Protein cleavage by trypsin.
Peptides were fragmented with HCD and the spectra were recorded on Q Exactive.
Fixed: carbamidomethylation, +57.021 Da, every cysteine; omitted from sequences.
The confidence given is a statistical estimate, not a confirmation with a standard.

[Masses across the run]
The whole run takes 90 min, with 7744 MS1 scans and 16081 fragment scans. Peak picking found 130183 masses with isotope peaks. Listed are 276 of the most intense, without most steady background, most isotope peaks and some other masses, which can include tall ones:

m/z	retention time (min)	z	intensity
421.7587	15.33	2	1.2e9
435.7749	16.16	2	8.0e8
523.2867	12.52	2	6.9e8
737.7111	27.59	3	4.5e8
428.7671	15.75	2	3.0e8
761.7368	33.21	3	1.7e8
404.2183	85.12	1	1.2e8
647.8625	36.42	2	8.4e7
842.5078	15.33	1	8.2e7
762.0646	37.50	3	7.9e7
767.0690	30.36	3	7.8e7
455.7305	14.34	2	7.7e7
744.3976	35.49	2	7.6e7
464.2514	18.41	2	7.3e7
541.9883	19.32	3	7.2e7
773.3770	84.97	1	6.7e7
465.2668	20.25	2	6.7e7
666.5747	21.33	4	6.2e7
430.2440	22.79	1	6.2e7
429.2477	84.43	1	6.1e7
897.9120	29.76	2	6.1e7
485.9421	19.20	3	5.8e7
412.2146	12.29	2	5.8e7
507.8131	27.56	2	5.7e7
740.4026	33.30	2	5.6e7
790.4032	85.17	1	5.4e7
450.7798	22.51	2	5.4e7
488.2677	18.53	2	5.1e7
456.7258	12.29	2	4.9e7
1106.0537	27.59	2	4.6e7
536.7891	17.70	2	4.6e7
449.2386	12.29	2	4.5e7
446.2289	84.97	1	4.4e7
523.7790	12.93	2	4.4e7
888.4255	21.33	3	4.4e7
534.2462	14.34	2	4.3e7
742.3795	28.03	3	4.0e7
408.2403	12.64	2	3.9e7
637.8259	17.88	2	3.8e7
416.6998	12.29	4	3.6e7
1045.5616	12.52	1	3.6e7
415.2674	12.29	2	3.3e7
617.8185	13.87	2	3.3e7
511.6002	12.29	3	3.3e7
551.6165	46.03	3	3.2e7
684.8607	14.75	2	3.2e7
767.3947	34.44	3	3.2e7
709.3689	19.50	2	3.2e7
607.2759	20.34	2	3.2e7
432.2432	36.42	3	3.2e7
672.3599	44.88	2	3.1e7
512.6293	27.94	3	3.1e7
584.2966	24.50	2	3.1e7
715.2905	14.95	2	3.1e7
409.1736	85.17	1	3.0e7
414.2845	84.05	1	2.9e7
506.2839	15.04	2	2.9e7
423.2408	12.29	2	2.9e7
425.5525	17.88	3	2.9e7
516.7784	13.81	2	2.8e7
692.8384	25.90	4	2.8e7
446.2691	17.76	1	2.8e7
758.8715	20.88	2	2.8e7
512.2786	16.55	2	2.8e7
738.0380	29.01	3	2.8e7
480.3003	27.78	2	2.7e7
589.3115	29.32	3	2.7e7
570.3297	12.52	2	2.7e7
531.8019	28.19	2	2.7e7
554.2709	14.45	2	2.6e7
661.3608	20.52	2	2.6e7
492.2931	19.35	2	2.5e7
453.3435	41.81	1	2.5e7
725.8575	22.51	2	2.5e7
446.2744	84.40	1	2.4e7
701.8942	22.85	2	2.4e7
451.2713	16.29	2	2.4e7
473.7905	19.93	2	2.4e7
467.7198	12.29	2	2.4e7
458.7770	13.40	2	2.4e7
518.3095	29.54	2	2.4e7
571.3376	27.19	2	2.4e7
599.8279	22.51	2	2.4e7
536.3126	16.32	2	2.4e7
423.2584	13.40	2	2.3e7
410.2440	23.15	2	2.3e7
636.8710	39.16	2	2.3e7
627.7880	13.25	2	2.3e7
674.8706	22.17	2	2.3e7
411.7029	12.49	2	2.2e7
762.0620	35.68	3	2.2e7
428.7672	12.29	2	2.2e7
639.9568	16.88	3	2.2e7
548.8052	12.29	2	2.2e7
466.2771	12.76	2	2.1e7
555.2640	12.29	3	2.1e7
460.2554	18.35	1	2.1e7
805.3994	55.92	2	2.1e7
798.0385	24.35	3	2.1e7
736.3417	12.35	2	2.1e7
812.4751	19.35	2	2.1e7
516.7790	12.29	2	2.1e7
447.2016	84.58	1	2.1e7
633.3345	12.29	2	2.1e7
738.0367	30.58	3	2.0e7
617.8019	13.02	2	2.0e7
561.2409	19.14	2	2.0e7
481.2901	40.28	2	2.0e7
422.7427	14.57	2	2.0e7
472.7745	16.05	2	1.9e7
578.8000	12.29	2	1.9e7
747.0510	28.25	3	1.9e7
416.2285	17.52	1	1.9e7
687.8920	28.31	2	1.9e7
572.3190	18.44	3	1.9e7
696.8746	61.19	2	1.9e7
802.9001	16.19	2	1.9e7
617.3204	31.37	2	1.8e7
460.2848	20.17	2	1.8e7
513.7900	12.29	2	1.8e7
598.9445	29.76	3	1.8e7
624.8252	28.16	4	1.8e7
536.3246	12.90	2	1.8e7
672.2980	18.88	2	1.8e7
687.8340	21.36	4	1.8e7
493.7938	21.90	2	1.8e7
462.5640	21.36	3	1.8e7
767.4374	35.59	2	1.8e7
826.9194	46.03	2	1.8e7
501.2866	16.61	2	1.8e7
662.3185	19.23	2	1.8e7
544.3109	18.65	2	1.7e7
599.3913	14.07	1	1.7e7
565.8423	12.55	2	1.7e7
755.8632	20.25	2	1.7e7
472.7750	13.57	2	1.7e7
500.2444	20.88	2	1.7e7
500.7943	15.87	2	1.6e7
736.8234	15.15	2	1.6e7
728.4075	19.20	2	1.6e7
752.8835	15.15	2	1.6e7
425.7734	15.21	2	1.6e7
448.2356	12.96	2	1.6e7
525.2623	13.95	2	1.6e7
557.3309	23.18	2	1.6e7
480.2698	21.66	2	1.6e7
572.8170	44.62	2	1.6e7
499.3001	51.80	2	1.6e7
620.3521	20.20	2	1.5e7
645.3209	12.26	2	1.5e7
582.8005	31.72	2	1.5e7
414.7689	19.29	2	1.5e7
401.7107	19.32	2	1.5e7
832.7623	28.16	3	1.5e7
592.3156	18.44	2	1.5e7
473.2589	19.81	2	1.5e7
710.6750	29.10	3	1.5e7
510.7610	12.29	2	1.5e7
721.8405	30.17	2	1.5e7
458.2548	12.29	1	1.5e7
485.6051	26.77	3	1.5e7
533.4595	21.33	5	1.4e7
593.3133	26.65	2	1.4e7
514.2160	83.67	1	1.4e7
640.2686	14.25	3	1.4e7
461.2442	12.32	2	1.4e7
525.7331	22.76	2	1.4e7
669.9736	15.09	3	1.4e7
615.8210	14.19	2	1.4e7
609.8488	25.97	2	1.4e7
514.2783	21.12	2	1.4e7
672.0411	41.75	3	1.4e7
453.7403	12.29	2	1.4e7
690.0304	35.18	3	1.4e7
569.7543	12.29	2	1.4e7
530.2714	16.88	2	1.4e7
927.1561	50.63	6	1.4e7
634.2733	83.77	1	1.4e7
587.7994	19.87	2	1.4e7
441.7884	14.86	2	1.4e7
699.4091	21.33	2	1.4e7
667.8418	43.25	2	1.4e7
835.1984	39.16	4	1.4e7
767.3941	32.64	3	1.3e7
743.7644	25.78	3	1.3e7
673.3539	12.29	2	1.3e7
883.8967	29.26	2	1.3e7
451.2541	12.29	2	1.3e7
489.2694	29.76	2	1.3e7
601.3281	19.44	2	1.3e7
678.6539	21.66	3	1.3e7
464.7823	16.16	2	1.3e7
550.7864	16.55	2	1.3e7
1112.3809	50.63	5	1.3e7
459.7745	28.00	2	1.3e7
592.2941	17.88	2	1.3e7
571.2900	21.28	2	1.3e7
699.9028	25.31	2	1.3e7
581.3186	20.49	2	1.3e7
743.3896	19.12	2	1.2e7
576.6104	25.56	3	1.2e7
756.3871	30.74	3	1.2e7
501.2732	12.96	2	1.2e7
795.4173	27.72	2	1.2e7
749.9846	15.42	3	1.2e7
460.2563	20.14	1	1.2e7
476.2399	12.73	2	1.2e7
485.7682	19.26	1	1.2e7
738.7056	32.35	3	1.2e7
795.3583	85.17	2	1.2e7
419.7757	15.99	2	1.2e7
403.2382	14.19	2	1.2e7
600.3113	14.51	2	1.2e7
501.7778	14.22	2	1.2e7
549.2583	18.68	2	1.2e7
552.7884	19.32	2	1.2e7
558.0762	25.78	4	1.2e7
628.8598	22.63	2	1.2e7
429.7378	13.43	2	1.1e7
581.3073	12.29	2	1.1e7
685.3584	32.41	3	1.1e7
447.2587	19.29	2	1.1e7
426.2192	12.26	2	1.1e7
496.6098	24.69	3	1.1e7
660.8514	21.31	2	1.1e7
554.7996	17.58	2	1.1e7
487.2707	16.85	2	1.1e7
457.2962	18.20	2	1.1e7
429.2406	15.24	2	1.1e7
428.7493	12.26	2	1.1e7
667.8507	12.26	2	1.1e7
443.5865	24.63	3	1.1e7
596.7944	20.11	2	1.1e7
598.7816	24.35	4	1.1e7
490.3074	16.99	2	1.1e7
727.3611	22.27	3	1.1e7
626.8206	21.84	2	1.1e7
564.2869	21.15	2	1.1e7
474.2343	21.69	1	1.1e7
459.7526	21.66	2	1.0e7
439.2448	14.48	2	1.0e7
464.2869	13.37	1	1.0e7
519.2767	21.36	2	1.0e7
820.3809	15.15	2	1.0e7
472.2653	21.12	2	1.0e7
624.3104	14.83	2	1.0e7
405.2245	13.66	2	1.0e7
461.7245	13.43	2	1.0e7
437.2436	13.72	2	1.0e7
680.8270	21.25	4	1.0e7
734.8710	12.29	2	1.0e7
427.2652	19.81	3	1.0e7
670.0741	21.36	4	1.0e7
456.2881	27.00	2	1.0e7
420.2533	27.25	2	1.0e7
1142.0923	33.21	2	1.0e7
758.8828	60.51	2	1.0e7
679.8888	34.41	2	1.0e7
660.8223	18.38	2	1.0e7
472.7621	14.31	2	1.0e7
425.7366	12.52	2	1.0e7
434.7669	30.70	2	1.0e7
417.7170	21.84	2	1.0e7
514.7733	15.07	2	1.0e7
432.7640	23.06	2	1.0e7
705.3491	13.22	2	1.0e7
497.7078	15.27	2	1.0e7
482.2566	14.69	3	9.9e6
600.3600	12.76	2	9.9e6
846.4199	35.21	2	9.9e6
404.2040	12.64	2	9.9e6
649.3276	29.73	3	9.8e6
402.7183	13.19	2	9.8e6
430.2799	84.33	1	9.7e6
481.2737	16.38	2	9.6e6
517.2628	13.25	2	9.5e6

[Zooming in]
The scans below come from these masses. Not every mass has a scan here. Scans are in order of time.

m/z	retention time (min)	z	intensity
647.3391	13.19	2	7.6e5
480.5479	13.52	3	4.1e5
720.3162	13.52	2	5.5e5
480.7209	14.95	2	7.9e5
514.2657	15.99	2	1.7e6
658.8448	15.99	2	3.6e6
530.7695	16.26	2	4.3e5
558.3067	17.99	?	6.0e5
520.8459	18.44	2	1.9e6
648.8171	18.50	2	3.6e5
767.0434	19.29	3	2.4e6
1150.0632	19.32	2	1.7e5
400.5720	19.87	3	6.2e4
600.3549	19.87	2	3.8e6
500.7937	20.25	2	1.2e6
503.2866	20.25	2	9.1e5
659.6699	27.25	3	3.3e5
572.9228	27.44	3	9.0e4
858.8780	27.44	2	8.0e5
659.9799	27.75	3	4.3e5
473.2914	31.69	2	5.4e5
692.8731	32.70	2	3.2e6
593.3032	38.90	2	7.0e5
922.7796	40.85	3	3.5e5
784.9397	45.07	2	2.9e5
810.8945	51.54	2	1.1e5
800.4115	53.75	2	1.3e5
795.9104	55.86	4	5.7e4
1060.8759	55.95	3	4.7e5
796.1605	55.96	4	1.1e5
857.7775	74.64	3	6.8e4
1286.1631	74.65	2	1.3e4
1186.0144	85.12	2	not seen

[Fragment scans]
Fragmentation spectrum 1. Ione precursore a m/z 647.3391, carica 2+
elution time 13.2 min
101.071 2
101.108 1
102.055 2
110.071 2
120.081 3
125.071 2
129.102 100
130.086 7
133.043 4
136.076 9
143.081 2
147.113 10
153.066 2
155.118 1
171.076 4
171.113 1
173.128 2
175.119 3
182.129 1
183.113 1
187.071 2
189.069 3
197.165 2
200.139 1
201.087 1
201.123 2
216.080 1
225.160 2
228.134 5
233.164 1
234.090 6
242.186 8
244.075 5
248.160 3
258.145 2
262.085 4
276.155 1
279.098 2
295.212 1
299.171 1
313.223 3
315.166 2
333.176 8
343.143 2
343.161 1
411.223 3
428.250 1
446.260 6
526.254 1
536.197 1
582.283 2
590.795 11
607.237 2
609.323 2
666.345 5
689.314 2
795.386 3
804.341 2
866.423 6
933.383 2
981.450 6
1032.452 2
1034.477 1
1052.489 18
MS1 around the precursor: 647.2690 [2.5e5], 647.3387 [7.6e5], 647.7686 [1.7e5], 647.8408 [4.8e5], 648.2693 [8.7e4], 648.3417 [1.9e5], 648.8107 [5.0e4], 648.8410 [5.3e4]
Peptide: LKADAEGYLGEK 99%
Fragment assignments: 101.108: imm K; 102.055: imm E; 129.102: y1-H2O; 130.086: y1-NH3; 136.076: imm Y; 147.113: y1; 225.160: b2-NH3; 242.186: b2; 258.145: y2-H2O; 276.155: y2; 295.212: b3-H2O; 313.223: b3; 315.166: y3-H2O; 333.176: y3; 411.223: b4-NH3; 428.250: b4; 446.260: y4; 582.283: y11-NH3++; 590.795: y11++; 609.323: y5; 666.345: y6; 795.386: y7; 866.423: y8; 981.450: y9; 1034.477: y10-H2O; 1052.489: y10

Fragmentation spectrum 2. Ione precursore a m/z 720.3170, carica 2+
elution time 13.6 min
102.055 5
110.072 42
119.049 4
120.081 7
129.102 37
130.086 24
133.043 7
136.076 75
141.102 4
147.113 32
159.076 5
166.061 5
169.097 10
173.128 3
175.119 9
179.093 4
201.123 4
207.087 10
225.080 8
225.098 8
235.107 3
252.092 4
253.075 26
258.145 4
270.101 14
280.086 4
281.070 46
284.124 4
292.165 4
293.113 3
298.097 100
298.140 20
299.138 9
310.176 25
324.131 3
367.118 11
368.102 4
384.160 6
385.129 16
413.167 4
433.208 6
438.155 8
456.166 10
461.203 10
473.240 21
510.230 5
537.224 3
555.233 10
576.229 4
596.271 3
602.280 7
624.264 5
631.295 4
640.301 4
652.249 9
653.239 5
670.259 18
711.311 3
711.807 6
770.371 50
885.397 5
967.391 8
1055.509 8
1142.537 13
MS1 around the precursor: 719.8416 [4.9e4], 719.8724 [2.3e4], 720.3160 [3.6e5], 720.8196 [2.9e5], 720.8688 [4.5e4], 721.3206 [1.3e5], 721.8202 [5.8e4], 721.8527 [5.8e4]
Peptide: CHSAVDPAEYYK 99%
Fragment assignments: 102.055: imm E; 110.072: imm H; 129.102: y1-H2O; 130.086: y1-NH3; 133.043: a1; 136.076: imm Y; 141.102: internal PA-CO; 147.113: y1; 159.076: internal SA; 169.097: internal PA; 207.087: internal HS-H2O; 225.098: internal HS; 258.145: internal SAV; 270.101: a2; 280.086: b2-H2O; 284.124: internal DPA; 292.165: y2-H2O; 293.113: internal EY; 298.097: b2; 298.140: internal PAE; 310.176: y2; 367.118: b3-H2O; 384.160: b7++; 385.129: b3; 413.167: internal DPAE; 438.155: b4-H2O; 456.166: b4; 461.203: internal PAEY; 473.240: y3; 537.224: b5-H2O; 555.233: b5; 602.280: y4; 624.264: internal PAEYY; 631.295: y11-H2O++; 640.301: y11++; 652.249: b6-H2O; 670.259: b6; 711.311: p-H2O++; 711.807: p-NH3++; 770.371: y6; 885.397: y7; 967.391: b9; 1055.509: y9; 1142.537: y10

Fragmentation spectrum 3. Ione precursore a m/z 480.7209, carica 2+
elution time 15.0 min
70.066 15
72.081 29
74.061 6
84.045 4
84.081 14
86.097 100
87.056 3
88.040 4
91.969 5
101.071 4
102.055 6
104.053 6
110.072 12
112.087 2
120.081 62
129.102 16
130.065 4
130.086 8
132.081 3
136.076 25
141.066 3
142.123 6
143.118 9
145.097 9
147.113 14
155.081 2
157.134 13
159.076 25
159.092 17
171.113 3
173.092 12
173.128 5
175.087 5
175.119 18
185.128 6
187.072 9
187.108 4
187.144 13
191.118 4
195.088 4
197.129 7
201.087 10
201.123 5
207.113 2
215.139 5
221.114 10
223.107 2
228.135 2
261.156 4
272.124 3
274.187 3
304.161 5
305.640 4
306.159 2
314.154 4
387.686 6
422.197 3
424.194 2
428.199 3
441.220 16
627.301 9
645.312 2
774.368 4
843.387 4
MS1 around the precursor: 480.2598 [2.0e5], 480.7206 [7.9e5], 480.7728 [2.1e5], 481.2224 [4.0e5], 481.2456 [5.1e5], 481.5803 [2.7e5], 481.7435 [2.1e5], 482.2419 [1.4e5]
Peptide: DAFWHER 98%
Fragment assignments: 84.045: imm E-H2O; 88.040: a1; 102.055: imm E; 110.072: imm H; 112.087: imm R-NH3; 120.081: imm F; 159.076: a2; 159.092: imm W; 175.119: y1; 187.072: b2; 304.161: y2; 305.640: y4-NH3++; 314.154: y4++; 387.686: y5++; 424.194: y3-NH3; 441.220: y3; 627.301: y4; 774.368: y5

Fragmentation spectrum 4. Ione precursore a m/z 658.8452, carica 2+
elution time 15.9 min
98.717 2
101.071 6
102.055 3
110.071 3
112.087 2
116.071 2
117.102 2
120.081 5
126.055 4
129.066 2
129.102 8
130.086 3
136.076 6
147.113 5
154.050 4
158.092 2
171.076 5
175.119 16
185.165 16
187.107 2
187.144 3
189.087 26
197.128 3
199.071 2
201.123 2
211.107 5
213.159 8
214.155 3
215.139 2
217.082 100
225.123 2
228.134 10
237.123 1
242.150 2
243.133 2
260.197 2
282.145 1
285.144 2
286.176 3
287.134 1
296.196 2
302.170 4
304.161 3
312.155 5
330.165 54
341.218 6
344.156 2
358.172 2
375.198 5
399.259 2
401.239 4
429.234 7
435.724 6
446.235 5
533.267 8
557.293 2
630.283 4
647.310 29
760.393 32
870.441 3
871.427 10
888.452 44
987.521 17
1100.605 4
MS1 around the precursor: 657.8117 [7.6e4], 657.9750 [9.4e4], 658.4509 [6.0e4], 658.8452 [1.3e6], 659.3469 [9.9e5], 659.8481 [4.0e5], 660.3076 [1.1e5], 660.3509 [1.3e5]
Peptide: SELVQINSAAER 99%
Fragment assignments: 101.071: imm Q; 102.055: imm E; 112.087: imm R-NH3; 158.092: y1-NH3; 175.119: y1; 185.165: internal LV-CO; 189.087: a2; 199.071: b2-H2O; 213.159: internal LV; 214.155: internal QI-CO; 215.139: internal EL-CO; 217.082: b2; 225.123: internal EL-H2O; 228.134: internal VQ; 242.150: internal QI; 243.133: internal EL; 287.134: y2-NH3; 302.170: a3; 304.161: y2; 312.155: b3-H2O; 330.165: b3; 341.218: internal LVQ; 344.156: internal NSAA; 358.172: y3-NH3; 375.198: y3; 401.239: a4; 429.234: b4; 435.724: y8-H2O++; 446.235: y4; 533.267: y5; 557.293: b5; 630.283: y6-NH3; 647.310: y6; 760.393: y7; 870.441: y8-H2O; 871.427: y8-NH3; 888.452: y8; 987.521: y9; 1100.605: y10

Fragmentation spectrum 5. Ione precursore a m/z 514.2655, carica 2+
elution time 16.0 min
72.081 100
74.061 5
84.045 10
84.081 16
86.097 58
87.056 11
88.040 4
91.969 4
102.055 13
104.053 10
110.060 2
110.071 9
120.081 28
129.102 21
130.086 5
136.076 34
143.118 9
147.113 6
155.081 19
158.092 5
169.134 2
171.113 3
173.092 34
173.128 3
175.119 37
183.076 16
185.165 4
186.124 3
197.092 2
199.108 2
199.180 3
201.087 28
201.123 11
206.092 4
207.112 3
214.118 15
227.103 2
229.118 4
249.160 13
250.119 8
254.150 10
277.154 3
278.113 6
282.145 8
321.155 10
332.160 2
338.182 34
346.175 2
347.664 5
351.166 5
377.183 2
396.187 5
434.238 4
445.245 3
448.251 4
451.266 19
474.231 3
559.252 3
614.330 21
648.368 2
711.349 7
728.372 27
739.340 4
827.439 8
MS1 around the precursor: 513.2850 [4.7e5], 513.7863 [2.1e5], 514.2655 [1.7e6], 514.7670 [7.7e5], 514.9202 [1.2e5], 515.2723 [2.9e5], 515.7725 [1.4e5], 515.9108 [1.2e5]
Peptide: EAVNYIYR 99%
Fragment assignments: 72.081: imm V; 84.045: imm E-H2O; 86.097: imm L/I; 87.056: imm N; 102.055: a1; 136.076: imm Y; 143.118: internal AV-CO; 158.092: y1-NH3; 171.113: internal AV; 173.092: a2; 175.119: y1; 183.076: b2-H2O; 186.124: internal VN-CO; 201.087: b2; 214.118: internal VN; 249.160: internal YI-CO; 250.119: internal NY-CO; 277.154: internal YI; 278.113: internal NY; 282.145: b3-H2O; 321.155: y2-NH3; 338.182: y2; 377.183: internal VNY; 396.187: b4-H2O; 434.238: y3-NH3; 451.266: y3; 559.252: b5-H2O; 614.330: y4; 711.349: y5-NH3; 728.372: y5; 827.439: y6

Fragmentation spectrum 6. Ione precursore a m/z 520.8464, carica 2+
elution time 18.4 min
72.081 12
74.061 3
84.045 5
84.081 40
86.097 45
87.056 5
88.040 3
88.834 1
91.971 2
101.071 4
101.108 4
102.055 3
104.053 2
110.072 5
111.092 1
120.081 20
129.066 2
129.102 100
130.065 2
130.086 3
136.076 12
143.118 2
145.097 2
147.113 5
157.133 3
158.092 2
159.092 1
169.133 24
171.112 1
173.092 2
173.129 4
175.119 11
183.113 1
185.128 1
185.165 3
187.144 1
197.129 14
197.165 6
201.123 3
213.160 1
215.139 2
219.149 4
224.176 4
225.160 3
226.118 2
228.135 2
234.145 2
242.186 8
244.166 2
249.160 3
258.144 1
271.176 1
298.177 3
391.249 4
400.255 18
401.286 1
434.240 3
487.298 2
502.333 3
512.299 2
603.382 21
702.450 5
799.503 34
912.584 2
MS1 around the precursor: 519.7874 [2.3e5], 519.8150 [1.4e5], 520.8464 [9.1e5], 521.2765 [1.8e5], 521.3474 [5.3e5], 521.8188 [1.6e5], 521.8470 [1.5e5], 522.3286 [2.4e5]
Peptide: KLPVTTLLR 99%
Fragment assignments: 72.081: imm V; 74.061: imm T; 84.081: imm K-NH3; 86.097: imm L/I; 101.108: a1; 158.092: y1-NH3; 175.119: y1; 224.176: b2-H2O; 225.160: b2-NH3; 242.186: b2; 271.176: y2-NH3; 298.177: internal PVT; 391.249: y7-H2O++; 400.255: y7++; 401.286: y3; 502.333: y4; 603.382: y5; 702.450: y6; 799.503: y7; 912.584: y8

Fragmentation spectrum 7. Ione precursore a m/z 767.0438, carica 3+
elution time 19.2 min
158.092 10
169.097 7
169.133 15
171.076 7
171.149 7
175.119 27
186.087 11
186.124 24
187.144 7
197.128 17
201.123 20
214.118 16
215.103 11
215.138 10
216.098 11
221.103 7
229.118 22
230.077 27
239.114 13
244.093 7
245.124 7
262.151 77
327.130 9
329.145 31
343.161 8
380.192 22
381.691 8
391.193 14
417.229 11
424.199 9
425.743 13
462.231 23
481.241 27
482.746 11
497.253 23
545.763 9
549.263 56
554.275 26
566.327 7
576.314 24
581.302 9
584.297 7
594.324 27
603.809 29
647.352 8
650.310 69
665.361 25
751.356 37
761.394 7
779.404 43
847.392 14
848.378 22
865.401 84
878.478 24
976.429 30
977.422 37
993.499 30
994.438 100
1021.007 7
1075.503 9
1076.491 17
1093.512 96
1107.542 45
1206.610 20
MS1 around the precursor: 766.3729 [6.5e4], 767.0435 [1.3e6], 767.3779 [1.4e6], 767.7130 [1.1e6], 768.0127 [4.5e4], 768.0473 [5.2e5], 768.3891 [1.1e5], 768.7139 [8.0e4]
Peptide: LEHTVANLDNVAENTQSAESR at M+1 85% / something unlisted 15%
Fragment assignments: 158.092: y1-NH3; 175.119: y1; 215.138: a2; 245.124: y2-NH3; 262.151: y2; 329.145: internal DNV; 343.161: internal NLD; 380.192: b3; 391.193: y3; 462.231: y4; 481.241: b4; 497.253: b9++; 545.763: b10-NH3++; 549.263: y5; 554.275: b10++; 603.809: b11++; 878.478: b8; 993.499: b9; 1107.542: b10; 1206.610: b11

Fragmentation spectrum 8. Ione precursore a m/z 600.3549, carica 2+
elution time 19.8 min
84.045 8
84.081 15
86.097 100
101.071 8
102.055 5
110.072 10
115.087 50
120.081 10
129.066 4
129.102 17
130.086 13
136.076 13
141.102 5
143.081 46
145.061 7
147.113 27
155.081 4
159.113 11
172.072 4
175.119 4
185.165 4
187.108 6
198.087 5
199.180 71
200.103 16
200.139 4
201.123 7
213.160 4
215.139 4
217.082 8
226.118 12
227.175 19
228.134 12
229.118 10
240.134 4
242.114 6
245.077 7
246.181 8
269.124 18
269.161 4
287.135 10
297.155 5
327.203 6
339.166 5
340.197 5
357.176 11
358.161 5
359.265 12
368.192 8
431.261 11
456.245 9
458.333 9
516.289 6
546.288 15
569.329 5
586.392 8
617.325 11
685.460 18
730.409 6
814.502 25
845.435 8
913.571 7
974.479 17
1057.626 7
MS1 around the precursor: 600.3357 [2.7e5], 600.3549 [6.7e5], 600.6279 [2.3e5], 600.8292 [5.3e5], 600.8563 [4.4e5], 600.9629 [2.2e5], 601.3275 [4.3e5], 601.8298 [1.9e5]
Peptide: AAGSVEVQVLVK 99%
Fragment assignments: 84.045: imm E-H2O; 84.081: imm K-NH3; 86.097: imm L/I; 101.071: imm Q; 102.055: imm E; 115.087: a2; 129.066: internal AG; 129.102: y1-H2O; 130.086: y1-NH3; 143.081: b2; 145.061: internal GS; 147.113: y1; 159.113: internal SV-CO; 185.165: internal VL-CO; 187.108: internal SV; 200.103: b3; 200.139: internal VQ-CO; 201.123: internal VE-CO; 213.160: internal VL; 228.134: internal VQ; 229.118: internal VE; 246.181: y2; 269.124: b4-H2O; 287.135: b4; 327.203: internal VQV; 339.166: internal EVQ-H2O; 357.176: internal EVQ; 359.265: y3; 368.192: b5-H2O; 456.245: internal VEVQ; 458.333: y4; 586.392: y5; 685.460: y6; 814.502: y7; 913.571: y8; 1057.626: y10

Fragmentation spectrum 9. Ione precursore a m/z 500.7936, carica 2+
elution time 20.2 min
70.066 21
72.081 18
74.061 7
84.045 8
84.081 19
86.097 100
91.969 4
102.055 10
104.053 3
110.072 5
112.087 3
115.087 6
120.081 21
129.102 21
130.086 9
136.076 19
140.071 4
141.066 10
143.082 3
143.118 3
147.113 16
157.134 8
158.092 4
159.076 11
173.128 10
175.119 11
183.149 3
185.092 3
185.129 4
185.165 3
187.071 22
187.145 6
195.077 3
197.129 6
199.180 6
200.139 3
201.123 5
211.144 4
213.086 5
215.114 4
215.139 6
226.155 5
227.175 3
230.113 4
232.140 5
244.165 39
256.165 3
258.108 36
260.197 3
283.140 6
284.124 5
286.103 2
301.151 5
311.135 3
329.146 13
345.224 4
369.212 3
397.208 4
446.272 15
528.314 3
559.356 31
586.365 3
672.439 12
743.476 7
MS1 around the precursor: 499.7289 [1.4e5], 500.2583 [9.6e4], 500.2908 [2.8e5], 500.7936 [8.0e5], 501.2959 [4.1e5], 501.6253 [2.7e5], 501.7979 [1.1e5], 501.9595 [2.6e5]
Peptide: ADAAIITIGR 99%
Fragment assignments: 74.061: imm T; 86.097: imm L/I; 112.087: imm R-NH3; 115.087: internal AA-CO; 143.082: internal AA; 157.134: internal AI-CO; 158.092: y1-NH3; 159.076: a2; 175.119: y1; 185.129: internal AI; 187.071: b2; 187.145: internal IT-CO; 197.129: internal IT-H2O; 199.180: internal II-CO; 215.114: y2-NH3; 215.139: internal IT; 227.175: internal II; 230.113: a3; 232.140: y2; 256.165: internal AAI; 258.108: b3; 301.151: a4; 311.135: b4-H2O; 329.146: b4; 345.224: y3; 446.272: y4; 559.356: y5; 672.439: y6; 743.476: y7

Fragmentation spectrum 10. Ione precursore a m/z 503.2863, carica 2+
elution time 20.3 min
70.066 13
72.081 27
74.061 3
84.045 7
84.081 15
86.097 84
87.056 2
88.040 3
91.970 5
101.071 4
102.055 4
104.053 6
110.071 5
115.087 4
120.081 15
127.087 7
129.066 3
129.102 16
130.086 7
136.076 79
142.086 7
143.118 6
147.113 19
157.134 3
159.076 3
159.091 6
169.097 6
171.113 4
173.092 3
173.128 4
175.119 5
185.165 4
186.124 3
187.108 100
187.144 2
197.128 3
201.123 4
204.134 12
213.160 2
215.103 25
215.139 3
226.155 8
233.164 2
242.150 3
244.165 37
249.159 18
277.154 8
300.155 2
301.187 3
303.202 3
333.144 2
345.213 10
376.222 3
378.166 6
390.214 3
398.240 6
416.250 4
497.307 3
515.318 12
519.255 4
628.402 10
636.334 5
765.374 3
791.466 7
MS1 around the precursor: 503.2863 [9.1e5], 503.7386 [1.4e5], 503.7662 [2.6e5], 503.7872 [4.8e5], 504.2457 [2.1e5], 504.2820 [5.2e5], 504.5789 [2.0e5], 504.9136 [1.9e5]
Peptide: DVYLVATPK 99%
Fragment assignments: 70.066: imm P; 72.081: imm V; 74.061: imm T; 84.081: imm K-NH3; 86.097: imm L/I; 88.040: a1; 129.102: y1-H2O; 130.086: y1-NH3; 136.076: imm Y; 143.118: internal VA-CO; 147.113: y1; 171.113: internal VA; 173.092: internal AT; 185.165: internal LV-CO; 187.108: a2; 213.160: internal LV; 215.103: b2; 226.155: y2-H2O; 244.165: y2; 249.159: y5-H2O++; 277.154: internal YL; 345.213: y3; 376.222: internal VYL; 378.166: b3; 398.240: y4-H2O; 416.250: y4; 497.307: y5-H2O; 515.318: y5; 628.402: y6; 791.466: y7

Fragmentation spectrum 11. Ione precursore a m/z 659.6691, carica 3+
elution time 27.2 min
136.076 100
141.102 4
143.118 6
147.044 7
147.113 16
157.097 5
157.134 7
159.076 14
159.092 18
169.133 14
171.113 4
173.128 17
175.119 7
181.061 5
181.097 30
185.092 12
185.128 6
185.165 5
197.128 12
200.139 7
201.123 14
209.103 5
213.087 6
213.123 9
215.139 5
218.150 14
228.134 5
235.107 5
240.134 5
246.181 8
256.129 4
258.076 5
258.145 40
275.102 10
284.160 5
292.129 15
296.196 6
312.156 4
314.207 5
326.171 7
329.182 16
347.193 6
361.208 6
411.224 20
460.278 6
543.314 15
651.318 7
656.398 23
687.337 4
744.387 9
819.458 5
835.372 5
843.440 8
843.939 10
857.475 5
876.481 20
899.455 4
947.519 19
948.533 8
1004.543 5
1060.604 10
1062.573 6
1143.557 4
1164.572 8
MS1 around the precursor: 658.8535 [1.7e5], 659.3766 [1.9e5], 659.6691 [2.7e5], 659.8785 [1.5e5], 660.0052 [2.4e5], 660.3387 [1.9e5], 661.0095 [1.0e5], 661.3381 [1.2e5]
Peptide: YQSLLAHCFLSNPVEAK 99%
Fragment assignments: 136.076: imm Y; 147.113: y1; 200.139: y2-H2O; 201.123: y2-NH3; 218.150: y2; 275.102: b2-NH3; 292.129: b2; 296.196: internal SLL-H2O; 314.207: internal SLL; 326.171: internal PVE; 329.182: y6++; 347.193: y3; 543.314: y5; 651.318: y11++; 744.387: y7; 843.440: y15++; 843.939: y15++ iso1; 857.475: y8; 1004.543: y9; 1164.572: y10

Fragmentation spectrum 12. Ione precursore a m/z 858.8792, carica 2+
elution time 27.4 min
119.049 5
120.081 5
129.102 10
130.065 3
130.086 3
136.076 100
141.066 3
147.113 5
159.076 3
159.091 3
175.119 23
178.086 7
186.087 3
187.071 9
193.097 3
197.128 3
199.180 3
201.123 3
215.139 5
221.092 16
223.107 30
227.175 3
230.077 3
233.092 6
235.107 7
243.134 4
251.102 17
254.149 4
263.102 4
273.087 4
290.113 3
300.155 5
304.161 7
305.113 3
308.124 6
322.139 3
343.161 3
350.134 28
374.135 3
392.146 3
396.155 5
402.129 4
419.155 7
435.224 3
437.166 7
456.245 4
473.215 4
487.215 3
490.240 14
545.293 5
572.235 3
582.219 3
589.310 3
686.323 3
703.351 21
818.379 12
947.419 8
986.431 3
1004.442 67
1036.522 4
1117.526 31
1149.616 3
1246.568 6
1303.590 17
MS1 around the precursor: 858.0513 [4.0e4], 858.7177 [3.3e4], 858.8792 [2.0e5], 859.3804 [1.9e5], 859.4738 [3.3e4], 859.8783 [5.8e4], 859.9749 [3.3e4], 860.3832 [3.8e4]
Peptide: YSYGEIGEDNVWER 99%
Fragment assignments: 136.076: imm Y; 159.076: internal GE-CO; 159.091: imm W; 175.119: y1; 187.071: internal GE; 193.097: internal YG-CO; 215.139: internal EI-CO; 221.092: internal YG; 223.107: a2; 230.077: internal DN; 233.092: b2-H2O; 243.134: internal EI; 251.102: b2; 290.113: internal SYG-H2O; 300.155: internal GEI; 304.161: y2; 308.124: internal SYG; 350.134: internal YGE; 396.155: b3-H2O; 437.166: internal SYGE; 473.215: y3-NH3; 490.240: y3; 582.219: b5-H2O; 589.310: y4; 686.323: y5-NH3; 703.351: y5; 818.379: y6; 947.419: y7; 986.431: y8-H2O; 1004.442: y8; 1117.526: y9; 1246.568: y10; 1303.590: y11

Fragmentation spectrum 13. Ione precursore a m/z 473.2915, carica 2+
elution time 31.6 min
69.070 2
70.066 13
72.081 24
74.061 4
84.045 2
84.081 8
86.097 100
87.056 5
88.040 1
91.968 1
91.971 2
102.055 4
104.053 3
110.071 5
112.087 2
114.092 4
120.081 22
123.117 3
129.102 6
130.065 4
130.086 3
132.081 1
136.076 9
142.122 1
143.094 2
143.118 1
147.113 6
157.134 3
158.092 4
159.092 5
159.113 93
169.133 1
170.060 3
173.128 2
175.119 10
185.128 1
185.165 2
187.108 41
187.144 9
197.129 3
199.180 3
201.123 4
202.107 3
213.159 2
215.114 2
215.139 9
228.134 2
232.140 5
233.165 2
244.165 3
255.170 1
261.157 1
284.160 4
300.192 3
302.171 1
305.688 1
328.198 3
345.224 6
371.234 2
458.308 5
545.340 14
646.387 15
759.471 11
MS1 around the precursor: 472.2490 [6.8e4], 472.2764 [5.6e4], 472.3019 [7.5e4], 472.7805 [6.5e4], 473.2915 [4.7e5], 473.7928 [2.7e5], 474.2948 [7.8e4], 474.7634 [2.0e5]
Peptide: SVLTSILGR 99%
Fragment assignments: 72.081: imm V; 74.061: imm T; 86.097: imm L/I; 112.087: imm R-NH3; 158.092: y1-NH3; 159.113: a2; 173.128: internal SI-CO; 175.119: y1; 185.165: internal VL-CO; 187.108: b2; 187.144: internal LT-CO; 197.129: internal LT-H2O; 201.123: internal SI; 213.159: internal VL; 215.114: y2-NH3; 215.139: internal LT; 232.140: y2; 284.160: internal LTS-H2O; 300.192: b3; 302.171: internal LTS; 328.198: y3-NH3; 345.224: y3; 371.234: y7-H2O++; 458.308: y4; 545.340: y5; 646.387: y6; 759.471: y7

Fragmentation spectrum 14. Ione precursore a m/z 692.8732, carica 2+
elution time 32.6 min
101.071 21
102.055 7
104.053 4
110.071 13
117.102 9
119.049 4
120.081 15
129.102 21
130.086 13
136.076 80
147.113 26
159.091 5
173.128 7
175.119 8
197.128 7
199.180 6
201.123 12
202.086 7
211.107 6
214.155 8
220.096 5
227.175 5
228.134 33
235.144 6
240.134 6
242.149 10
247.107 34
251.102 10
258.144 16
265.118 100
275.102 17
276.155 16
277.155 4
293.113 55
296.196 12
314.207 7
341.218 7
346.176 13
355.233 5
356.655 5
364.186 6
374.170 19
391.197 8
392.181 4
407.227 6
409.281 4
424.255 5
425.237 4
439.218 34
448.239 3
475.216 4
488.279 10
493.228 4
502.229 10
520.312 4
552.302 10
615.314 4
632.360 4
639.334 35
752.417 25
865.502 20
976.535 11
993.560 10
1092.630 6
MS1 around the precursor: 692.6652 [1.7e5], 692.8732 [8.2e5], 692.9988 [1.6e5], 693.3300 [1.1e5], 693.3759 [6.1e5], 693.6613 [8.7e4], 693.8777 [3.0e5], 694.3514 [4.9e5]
Peptide: EYVQLISIYEK 99%
Fragment assignments: 101.071: imm Q; 102.055: a1; 129.102: y1-H2O; 130.086: y1-NH3; 136.076: imm Y; 147.113: y1; 173.128: internal IS-CO; 199.180: internal LI-CO; 201.123: internal IS; 214.155: internal QL-CO; 227.175: internal LI; 228.134: internal VQ; 242.149: internal QL; 258.144: y2-H2O; 265.118: a2; 275.102: b2-H2O; 276.155: y2; 277.155: internal IY; 293.113: b2; 296.196: internal LIS-H2O; 314.207: internal LIS; 341.218: internal VQL; 355.233: internal QLI; 364.186: a3; 374.170: b3-H2O; 391.197: internal YVQ; 392.181: b3; 439.218: y3; 488.279: y8-H2O++; 493.228: internal SIYE; 502.229: b4-H2O; 552.302: y4; 615.314: b5-H2O; 639.334: y5; 752.417: y6; 865.502: y7; 976.535: y8-NH3; 993.560: y8; 1092.630: y9

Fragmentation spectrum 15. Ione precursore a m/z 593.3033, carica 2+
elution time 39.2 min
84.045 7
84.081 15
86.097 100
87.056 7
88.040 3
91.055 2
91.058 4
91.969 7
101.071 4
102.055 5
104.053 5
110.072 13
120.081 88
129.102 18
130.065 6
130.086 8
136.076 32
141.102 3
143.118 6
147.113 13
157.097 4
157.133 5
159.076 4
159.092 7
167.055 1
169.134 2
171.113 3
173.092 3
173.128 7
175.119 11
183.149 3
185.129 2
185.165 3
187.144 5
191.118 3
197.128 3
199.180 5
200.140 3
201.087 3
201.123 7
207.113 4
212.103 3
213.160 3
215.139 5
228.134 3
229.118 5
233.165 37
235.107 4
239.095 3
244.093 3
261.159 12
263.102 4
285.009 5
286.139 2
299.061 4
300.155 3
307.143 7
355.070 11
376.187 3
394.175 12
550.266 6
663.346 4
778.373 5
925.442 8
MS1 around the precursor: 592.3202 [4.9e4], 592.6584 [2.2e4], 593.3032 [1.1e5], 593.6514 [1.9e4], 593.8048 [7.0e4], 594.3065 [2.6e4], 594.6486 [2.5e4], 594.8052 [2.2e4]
Peptide: FLFDLGVSCK 99%
Fragment assignments: 84.081: imm K-NH3; 86.097: imm L/I; 88.040: imm D; 120.081: imm F; 129.102: y1-H2O; 130.086: y1-NH3; 143.118: internal LG-CO; 147.113: y1; 157.097: internal GV; 171.113: internal LG; 201.123: internal DL-CO; 229.118: internal DL; 233.165: a2; 235.107: internal FD-CO; 261.159: b2; 263.102: internal FD; 286.139: internal DLG; 307.143: y2; 376.187: internal LFD; 394.175: y3; 550.266: y5; 663.346: y6; 778.373: y7; 925.442: y8

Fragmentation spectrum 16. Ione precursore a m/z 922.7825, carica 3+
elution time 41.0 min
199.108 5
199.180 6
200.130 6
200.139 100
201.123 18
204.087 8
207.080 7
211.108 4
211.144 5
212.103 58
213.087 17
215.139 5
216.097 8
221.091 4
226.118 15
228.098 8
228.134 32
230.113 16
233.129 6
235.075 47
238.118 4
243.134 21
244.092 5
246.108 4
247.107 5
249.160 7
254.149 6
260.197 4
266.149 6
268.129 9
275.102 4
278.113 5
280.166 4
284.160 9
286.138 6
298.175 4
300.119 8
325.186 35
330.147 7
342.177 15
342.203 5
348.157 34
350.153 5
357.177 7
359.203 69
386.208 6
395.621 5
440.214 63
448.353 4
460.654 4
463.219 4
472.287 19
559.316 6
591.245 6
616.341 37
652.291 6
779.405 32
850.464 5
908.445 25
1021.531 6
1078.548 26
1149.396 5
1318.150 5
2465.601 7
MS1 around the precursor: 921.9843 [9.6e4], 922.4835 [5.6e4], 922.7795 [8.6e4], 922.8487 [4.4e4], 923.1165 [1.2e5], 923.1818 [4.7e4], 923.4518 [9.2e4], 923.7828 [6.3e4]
Peptide: NIPNIDPDSSYNTSGLGLEYGSLPSR 90%
Fragment assignments: 200.139: a2; 201.123: internal SL; 211.108: b2-NH3; 211.144: internal IP; 212.103: internal PN; 213.087: internal DP; 215.139: internal LE-CO; 216.097: internal NT; 221.091: internal YG; 228.098: internal TSG-H2O; 228.134: b2; 243.134: internal LE; 246.108: internal TSG; 278.113: internal YN; 280.166: y5++; 298.175: internal SLP; 300.119: internal PDS; 325.186: b3; 342.177: y3-NH3; 359.203: y3; 440.214: internal PNID; 463.219: internal GLEY; 472.287: y4; 559.316: y5; 616.341: y6; 652.291: internal PNIDPD; 779.405: y7; 908.445: y8; 1021.531: y9; 1078.548: y10

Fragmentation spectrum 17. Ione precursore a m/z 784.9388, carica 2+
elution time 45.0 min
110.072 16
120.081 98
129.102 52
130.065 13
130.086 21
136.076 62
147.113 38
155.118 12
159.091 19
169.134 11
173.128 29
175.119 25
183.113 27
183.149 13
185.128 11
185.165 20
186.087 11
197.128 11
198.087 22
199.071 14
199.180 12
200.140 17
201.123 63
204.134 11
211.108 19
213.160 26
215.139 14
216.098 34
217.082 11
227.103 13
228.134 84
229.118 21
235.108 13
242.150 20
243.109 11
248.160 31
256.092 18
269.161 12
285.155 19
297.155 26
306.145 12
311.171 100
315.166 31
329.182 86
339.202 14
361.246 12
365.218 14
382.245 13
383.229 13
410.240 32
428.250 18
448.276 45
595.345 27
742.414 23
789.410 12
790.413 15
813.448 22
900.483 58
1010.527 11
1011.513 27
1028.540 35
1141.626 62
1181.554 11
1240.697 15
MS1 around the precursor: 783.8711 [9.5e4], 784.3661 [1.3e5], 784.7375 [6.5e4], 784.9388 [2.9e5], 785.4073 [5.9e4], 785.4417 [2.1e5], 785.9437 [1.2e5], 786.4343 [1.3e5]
Peptide: unassigned

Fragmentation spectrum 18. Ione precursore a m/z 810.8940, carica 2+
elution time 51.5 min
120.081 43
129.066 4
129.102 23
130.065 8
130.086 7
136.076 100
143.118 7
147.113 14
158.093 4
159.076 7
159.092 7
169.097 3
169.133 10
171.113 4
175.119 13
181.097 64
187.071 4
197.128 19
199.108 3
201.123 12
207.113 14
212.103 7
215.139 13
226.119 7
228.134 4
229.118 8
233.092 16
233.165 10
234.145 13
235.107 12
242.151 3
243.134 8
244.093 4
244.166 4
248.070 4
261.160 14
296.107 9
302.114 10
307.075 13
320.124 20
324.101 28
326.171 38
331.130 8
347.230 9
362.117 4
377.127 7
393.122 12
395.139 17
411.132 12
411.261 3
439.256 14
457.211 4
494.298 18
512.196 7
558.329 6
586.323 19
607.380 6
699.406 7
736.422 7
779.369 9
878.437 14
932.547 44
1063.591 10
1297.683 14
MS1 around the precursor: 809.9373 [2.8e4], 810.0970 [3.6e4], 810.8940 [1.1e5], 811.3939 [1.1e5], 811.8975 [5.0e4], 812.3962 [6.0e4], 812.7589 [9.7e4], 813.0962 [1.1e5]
Peptide: YCSFMPVEIFLSK 99%
Fragment assignments: 120.081: imm F; 129.102: y1-H2O; 130.086: y1-NH3; 136.076: imm Y; 147.113: y1; 169.133: internal PV-CO; 197.128: internal PV; 201.123: internal LS; 207.113: internal SF-CO; 215.139: internal EI-CO; 229.118: internal VE; 233.165: internal IF-CO; 234.145: y2; 235.107: internal SF; 243.134: internal EI; 248.070: internal CS; 261.160: internal IF; 296.107: a2; 324.101: b2; 326.171: internal PVE; 347.230: y3; 377.127: internal CSF-H2O; 393.122: b3-H2O; 395.139: internal CSF; 411.132: b3; 439.256: internal PVEI; 457.211: internal MPVE; 494.298: y4; 586.323: internal PVEIF; 607.380: y5; 699.406: internal PVEIFL; 736.422: y6; 932.547: y8; 1063.591: y9; 1297.683: y11

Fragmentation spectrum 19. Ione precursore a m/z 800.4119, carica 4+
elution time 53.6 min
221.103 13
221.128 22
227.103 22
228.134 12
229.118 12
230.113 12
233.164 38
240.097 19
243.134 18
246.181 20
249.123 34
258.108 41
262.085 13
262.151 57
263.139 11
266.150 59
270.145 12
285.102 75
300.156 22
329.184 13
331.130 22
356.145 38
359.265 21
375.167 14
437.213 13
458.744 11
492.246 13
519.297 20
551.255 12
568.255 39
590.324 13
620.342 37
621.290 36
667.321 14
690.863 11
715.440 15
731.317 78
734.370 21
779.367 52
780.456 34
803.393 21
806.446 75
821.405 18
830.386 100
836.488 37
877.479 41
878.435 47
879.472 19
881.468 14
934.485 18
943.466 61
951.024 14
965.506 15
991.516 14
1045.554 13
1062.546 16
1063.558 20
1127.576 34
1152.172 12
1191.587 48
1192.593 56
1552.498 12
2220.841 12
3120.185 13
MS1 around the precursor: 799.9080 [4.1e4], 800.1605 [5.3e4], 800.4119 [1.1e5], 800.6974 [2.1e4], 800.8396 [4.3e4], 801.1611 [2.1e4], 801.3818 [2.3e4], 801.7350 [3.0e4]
Peptide: HM[Oxidation]PSVYVLPPAPEELSLQEWASVTCLVK at M+2 90%
Fragment assignments: 221.103: b2-CH4SO; 246.181: y2; 266.150: internal PPA; 285.102: b2; 329.184: internal SLQ; 356.145: internal PEE; 359.265: y3; 375.167: internal TCL; 492.246: internal PPAPE; 519.297: y4; 568.255: b5; 620.342: y5; 621.290: internal PPAPEE; 667.321: b6-CH4SO; 731.317: b6; 806.446: y7; 830.386: b7; 877.479: y8; 879.472: b8-CH4SO; 943.466: b8; 1045.554: y9-H2O; 1063.558: y9; 1127.576: y20++; 1192.593: y10

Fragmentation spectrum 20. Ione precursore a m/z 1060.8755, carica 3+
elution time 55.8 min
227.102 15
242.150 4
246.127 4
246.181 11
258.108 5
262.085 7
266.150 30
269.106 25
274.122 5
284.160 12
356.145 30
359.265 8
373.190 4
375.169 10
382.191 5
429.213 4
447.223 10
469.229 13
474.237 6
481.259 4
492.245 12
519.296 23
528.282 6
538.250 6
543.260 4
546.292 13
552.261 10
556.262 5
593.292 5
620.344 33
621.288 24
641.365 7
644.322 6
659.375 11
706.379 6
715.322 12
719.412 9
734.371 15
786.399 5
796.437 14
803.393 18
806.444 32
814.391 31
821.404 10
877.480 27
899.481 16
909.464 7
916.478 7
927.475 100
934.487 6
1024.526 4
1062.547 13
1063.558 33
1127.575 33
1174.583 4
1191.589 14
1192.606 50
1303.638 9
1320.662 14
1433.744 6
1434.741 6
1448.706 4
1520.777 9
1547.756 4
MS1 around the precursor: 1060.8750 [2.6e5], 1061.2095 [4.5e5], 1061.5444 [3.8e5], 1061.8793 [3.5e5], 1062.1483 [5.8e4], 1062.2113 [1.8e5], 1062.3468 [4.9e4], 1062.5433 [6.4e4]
Peptide: HMPSVYVLPPAPEELSLQEWASVTCLVK 99%
Fragment assignments: 227.102: b4++; 242.150: internal LQ; 246.127: internal CL-CO; 246.181: y2; 258.108: internal QE; 262.085: internal TC; 266.150: internal PPA; 269.106: b2; 274.122: internal CL; 284.160: internal PSV; 356.145: internal PEE; 359.265: y3; 373.190: internal CLV; 375.169: internal TCL; 447.223: internal PSVY; 469.229: internal PEEL; 474.237: internal VTCL; 492.245: internal PPAPE; 519.296: y4; 546.292: internal PSVYV; 552.261: b5; 556.262: internal PEELS; 620.344: y5; 621.288: internal PPAPEE; 659.375: internal PSVYVL; 715.322: b6; 719.412: y6; 786.399: a7; 806.444: y7; 814.391: b7; 877.480: y8; 899.481: a8; 909.464: b8-H2O; 927.475: b8; 1024.526: b9; 1063.558: y9; 1127.575: y20++; 1174.583: y10-H2O; 1303.638: y11-NH3; 1320.662: y11; 1433.744: y12; 1434.741: y12 iso1; 1520.777: y13; 1547.756: b14

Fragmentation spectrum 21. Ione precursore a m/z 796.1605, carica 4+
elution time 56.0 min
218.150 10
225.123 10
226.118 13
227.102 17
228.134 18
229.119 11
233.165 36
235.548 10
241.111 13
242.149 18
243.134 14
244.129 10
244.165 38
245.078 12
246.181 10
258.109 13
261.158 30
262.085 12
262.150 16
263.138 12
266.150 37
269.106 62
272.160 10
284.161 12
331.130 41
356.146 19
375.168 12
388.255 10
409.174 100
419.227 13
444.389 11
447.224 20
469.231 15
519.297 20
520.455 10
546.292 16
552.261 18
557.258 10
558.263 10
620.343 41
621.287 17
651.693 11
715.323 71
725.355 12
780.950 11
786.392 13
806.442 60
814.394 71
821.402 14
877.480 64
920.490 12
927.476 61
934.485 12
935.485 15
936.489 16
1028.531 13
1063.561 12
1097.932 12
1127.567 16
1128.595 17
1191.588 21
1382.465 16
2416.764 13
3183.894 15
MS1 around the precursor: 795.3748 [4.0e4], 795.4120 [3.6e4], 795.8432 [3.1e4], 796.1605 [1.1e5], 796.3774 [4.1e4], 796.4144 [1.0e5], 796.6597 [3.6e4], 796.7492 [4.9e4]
Peptide: HMPSVYVLPPAPEELSLQEWASVTCLVK at M+1 90%
Fragment assignments: 227.102: b4++; 241.111: a2; 246.181: y2; 266.150: internal PPA; 269.106: b2; 284.161: internal PSV; 356.146: internal PEE; 375.168: internal TCL; 447.224: internal PSVY; 469.231: internal PEEL; 519.297: y4; 546.292: internal PSVYV; 552.261: b5; 620.343: y5; 621.287: internal PPAPEE; 715.323: b6; 786.392: a7; 806.442: y7; 814.394: b7; 877.480: y8; 927.476: b8; 1063.561: y9; 1127.567: y20++

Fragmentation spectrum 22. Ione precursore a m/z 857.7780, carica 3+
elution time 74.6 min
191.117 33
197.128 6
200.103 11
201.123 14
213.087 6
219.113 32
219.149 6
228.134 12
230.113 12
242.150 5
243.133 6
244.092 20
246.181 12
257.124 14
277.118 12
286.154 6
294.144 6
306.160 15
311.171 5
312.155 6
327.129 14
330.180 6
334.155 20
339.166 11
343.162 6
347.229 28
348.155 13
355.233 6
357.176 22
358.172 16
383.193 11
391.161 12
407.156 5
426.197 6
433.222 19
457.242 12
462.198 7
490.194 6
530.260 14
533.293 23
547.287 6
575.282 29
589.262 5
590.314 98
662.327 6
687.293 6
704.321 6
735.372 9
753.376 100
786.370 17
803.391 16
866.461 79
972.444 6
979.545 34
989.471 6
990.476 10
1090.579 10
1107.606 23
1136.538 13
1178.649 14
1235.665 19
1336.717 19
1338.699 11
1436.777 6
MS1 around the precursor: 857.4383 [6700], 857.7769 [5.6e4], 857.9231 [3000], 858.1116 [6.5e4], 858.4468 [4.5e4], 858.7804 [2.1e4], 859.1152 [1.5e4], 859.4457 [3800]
Peptide: AFENLEVWFVTGAQLLYGGETVK 99%
Fragment assignments: 191.117: a2; 200.103: internal AQ; 201.123: internal VT; 219.113: b2; 228.134: internal NL; 230.113: internal TGA; 242.150: internal QL; 243.133: internal LE; 244.092: internal EN; 246.181: y2; 257.124: internal GAQ; 277.118: internal FE; 286.154: internal VW; 306.160: internal WF-CO; 334.155: internal WF; 339.166: internal ENL-H2O; 347.229: y3; 348.155: b3; 355.233: internal QLL; 357.176: internal ENL; 358.172: internal TGAQ; 391.161: internal FEN; 407.156: internal YGGE; 433.222: internal VWF; 462.198: b4; 533.293: y5; 547.287: a5; 575.282: b5; 590.314: y6; 687.293: b6-NH3; 704.321: b6; 735.372: y7-H2O; 753.376: y7; 786.370: b7-NH3; 803.391: b7; 866.461: y8; 972.444: b8-NH3; 979.545: y9; 989.471: b8; 1090.579: y10-NH3; 1107.606: y10; 1136.538: b9; 1178.649: y11; 1235.665: y12; 1336.717: y13

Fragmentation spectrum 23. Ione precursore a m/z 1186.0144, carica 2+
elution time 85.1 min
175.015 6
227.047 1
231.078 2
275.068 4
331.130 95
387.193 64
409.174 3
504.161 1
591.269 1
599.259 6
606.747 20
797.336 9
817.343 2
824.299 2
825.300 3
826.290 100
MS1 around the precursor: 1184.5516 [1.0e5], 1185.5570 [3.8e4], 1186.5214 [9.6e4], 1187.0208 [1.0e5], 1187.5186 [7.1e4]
Peptide: no peptide assigned

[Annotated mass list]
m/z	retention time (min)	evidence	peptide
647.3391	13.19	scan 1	LKADAEGYLGEK
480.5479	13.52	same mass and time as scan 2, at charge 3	CHSAVDPAEYYK
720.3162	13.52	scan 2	CHSAVDPAEYYK
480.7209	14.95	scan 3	DAFWHER
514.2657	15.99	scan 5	EAVNYIYR
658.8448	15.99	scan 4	SELVQINSAAER
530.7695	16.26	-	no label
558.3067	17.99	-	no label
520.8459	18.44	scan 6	KLPVTTLLR
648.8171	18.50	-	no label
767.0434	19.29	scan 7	LEHTVANLDNVAENTQSAESR at M+1
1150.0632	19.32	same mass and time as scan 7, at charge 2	LEHTVANLDNVAENTQSAESR at M+1
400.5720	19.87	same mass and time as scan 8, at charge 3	AAGSVEVQVLVK
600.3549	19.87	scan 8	AAGSVEVQVLVK
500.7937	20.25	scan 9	ADAAIITIGR
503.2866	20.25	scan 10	DVYLVATPK
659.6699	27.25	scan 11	YQSLLAHCFLSNPVEAK
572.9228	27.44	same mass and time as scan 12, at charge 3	YSYGEIGEDNVWER
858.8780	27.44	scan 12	YSYGEIGEDNVWER
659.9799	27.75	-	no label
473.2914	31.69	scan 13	SVLTSILGR
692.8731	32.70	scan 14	EYVQLISIYEK
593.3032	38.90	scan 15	FLFDLGVSCK
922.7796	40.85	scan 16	NIPNIDPDSSYNTSGLGLEYGSLPSR
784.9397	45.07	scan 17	no label
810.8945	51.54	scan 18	YCSFMPVEIFLSK
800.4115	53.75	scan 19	HM[Oxidation]PSVYVLPPAPEELSLQEWASVTCLVK at M+2
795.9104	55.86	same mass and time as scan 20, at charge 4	HMPSVYVLPPAPEELSLQEWASVTCLVK
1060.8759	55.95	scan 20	HMPSVYVLPPAPEELSLQEWASVTCLVK
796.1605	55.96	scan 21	HMPSVYVLPPAPEELSLQEWASVTCLVK at M+1
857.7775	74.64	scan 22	AFENLEVWFVTGAQLLYGGETVK
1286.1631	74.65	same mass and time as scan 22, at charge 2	AFENLEVWFVTGAQLLYGGETVK
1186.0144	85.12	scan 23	no label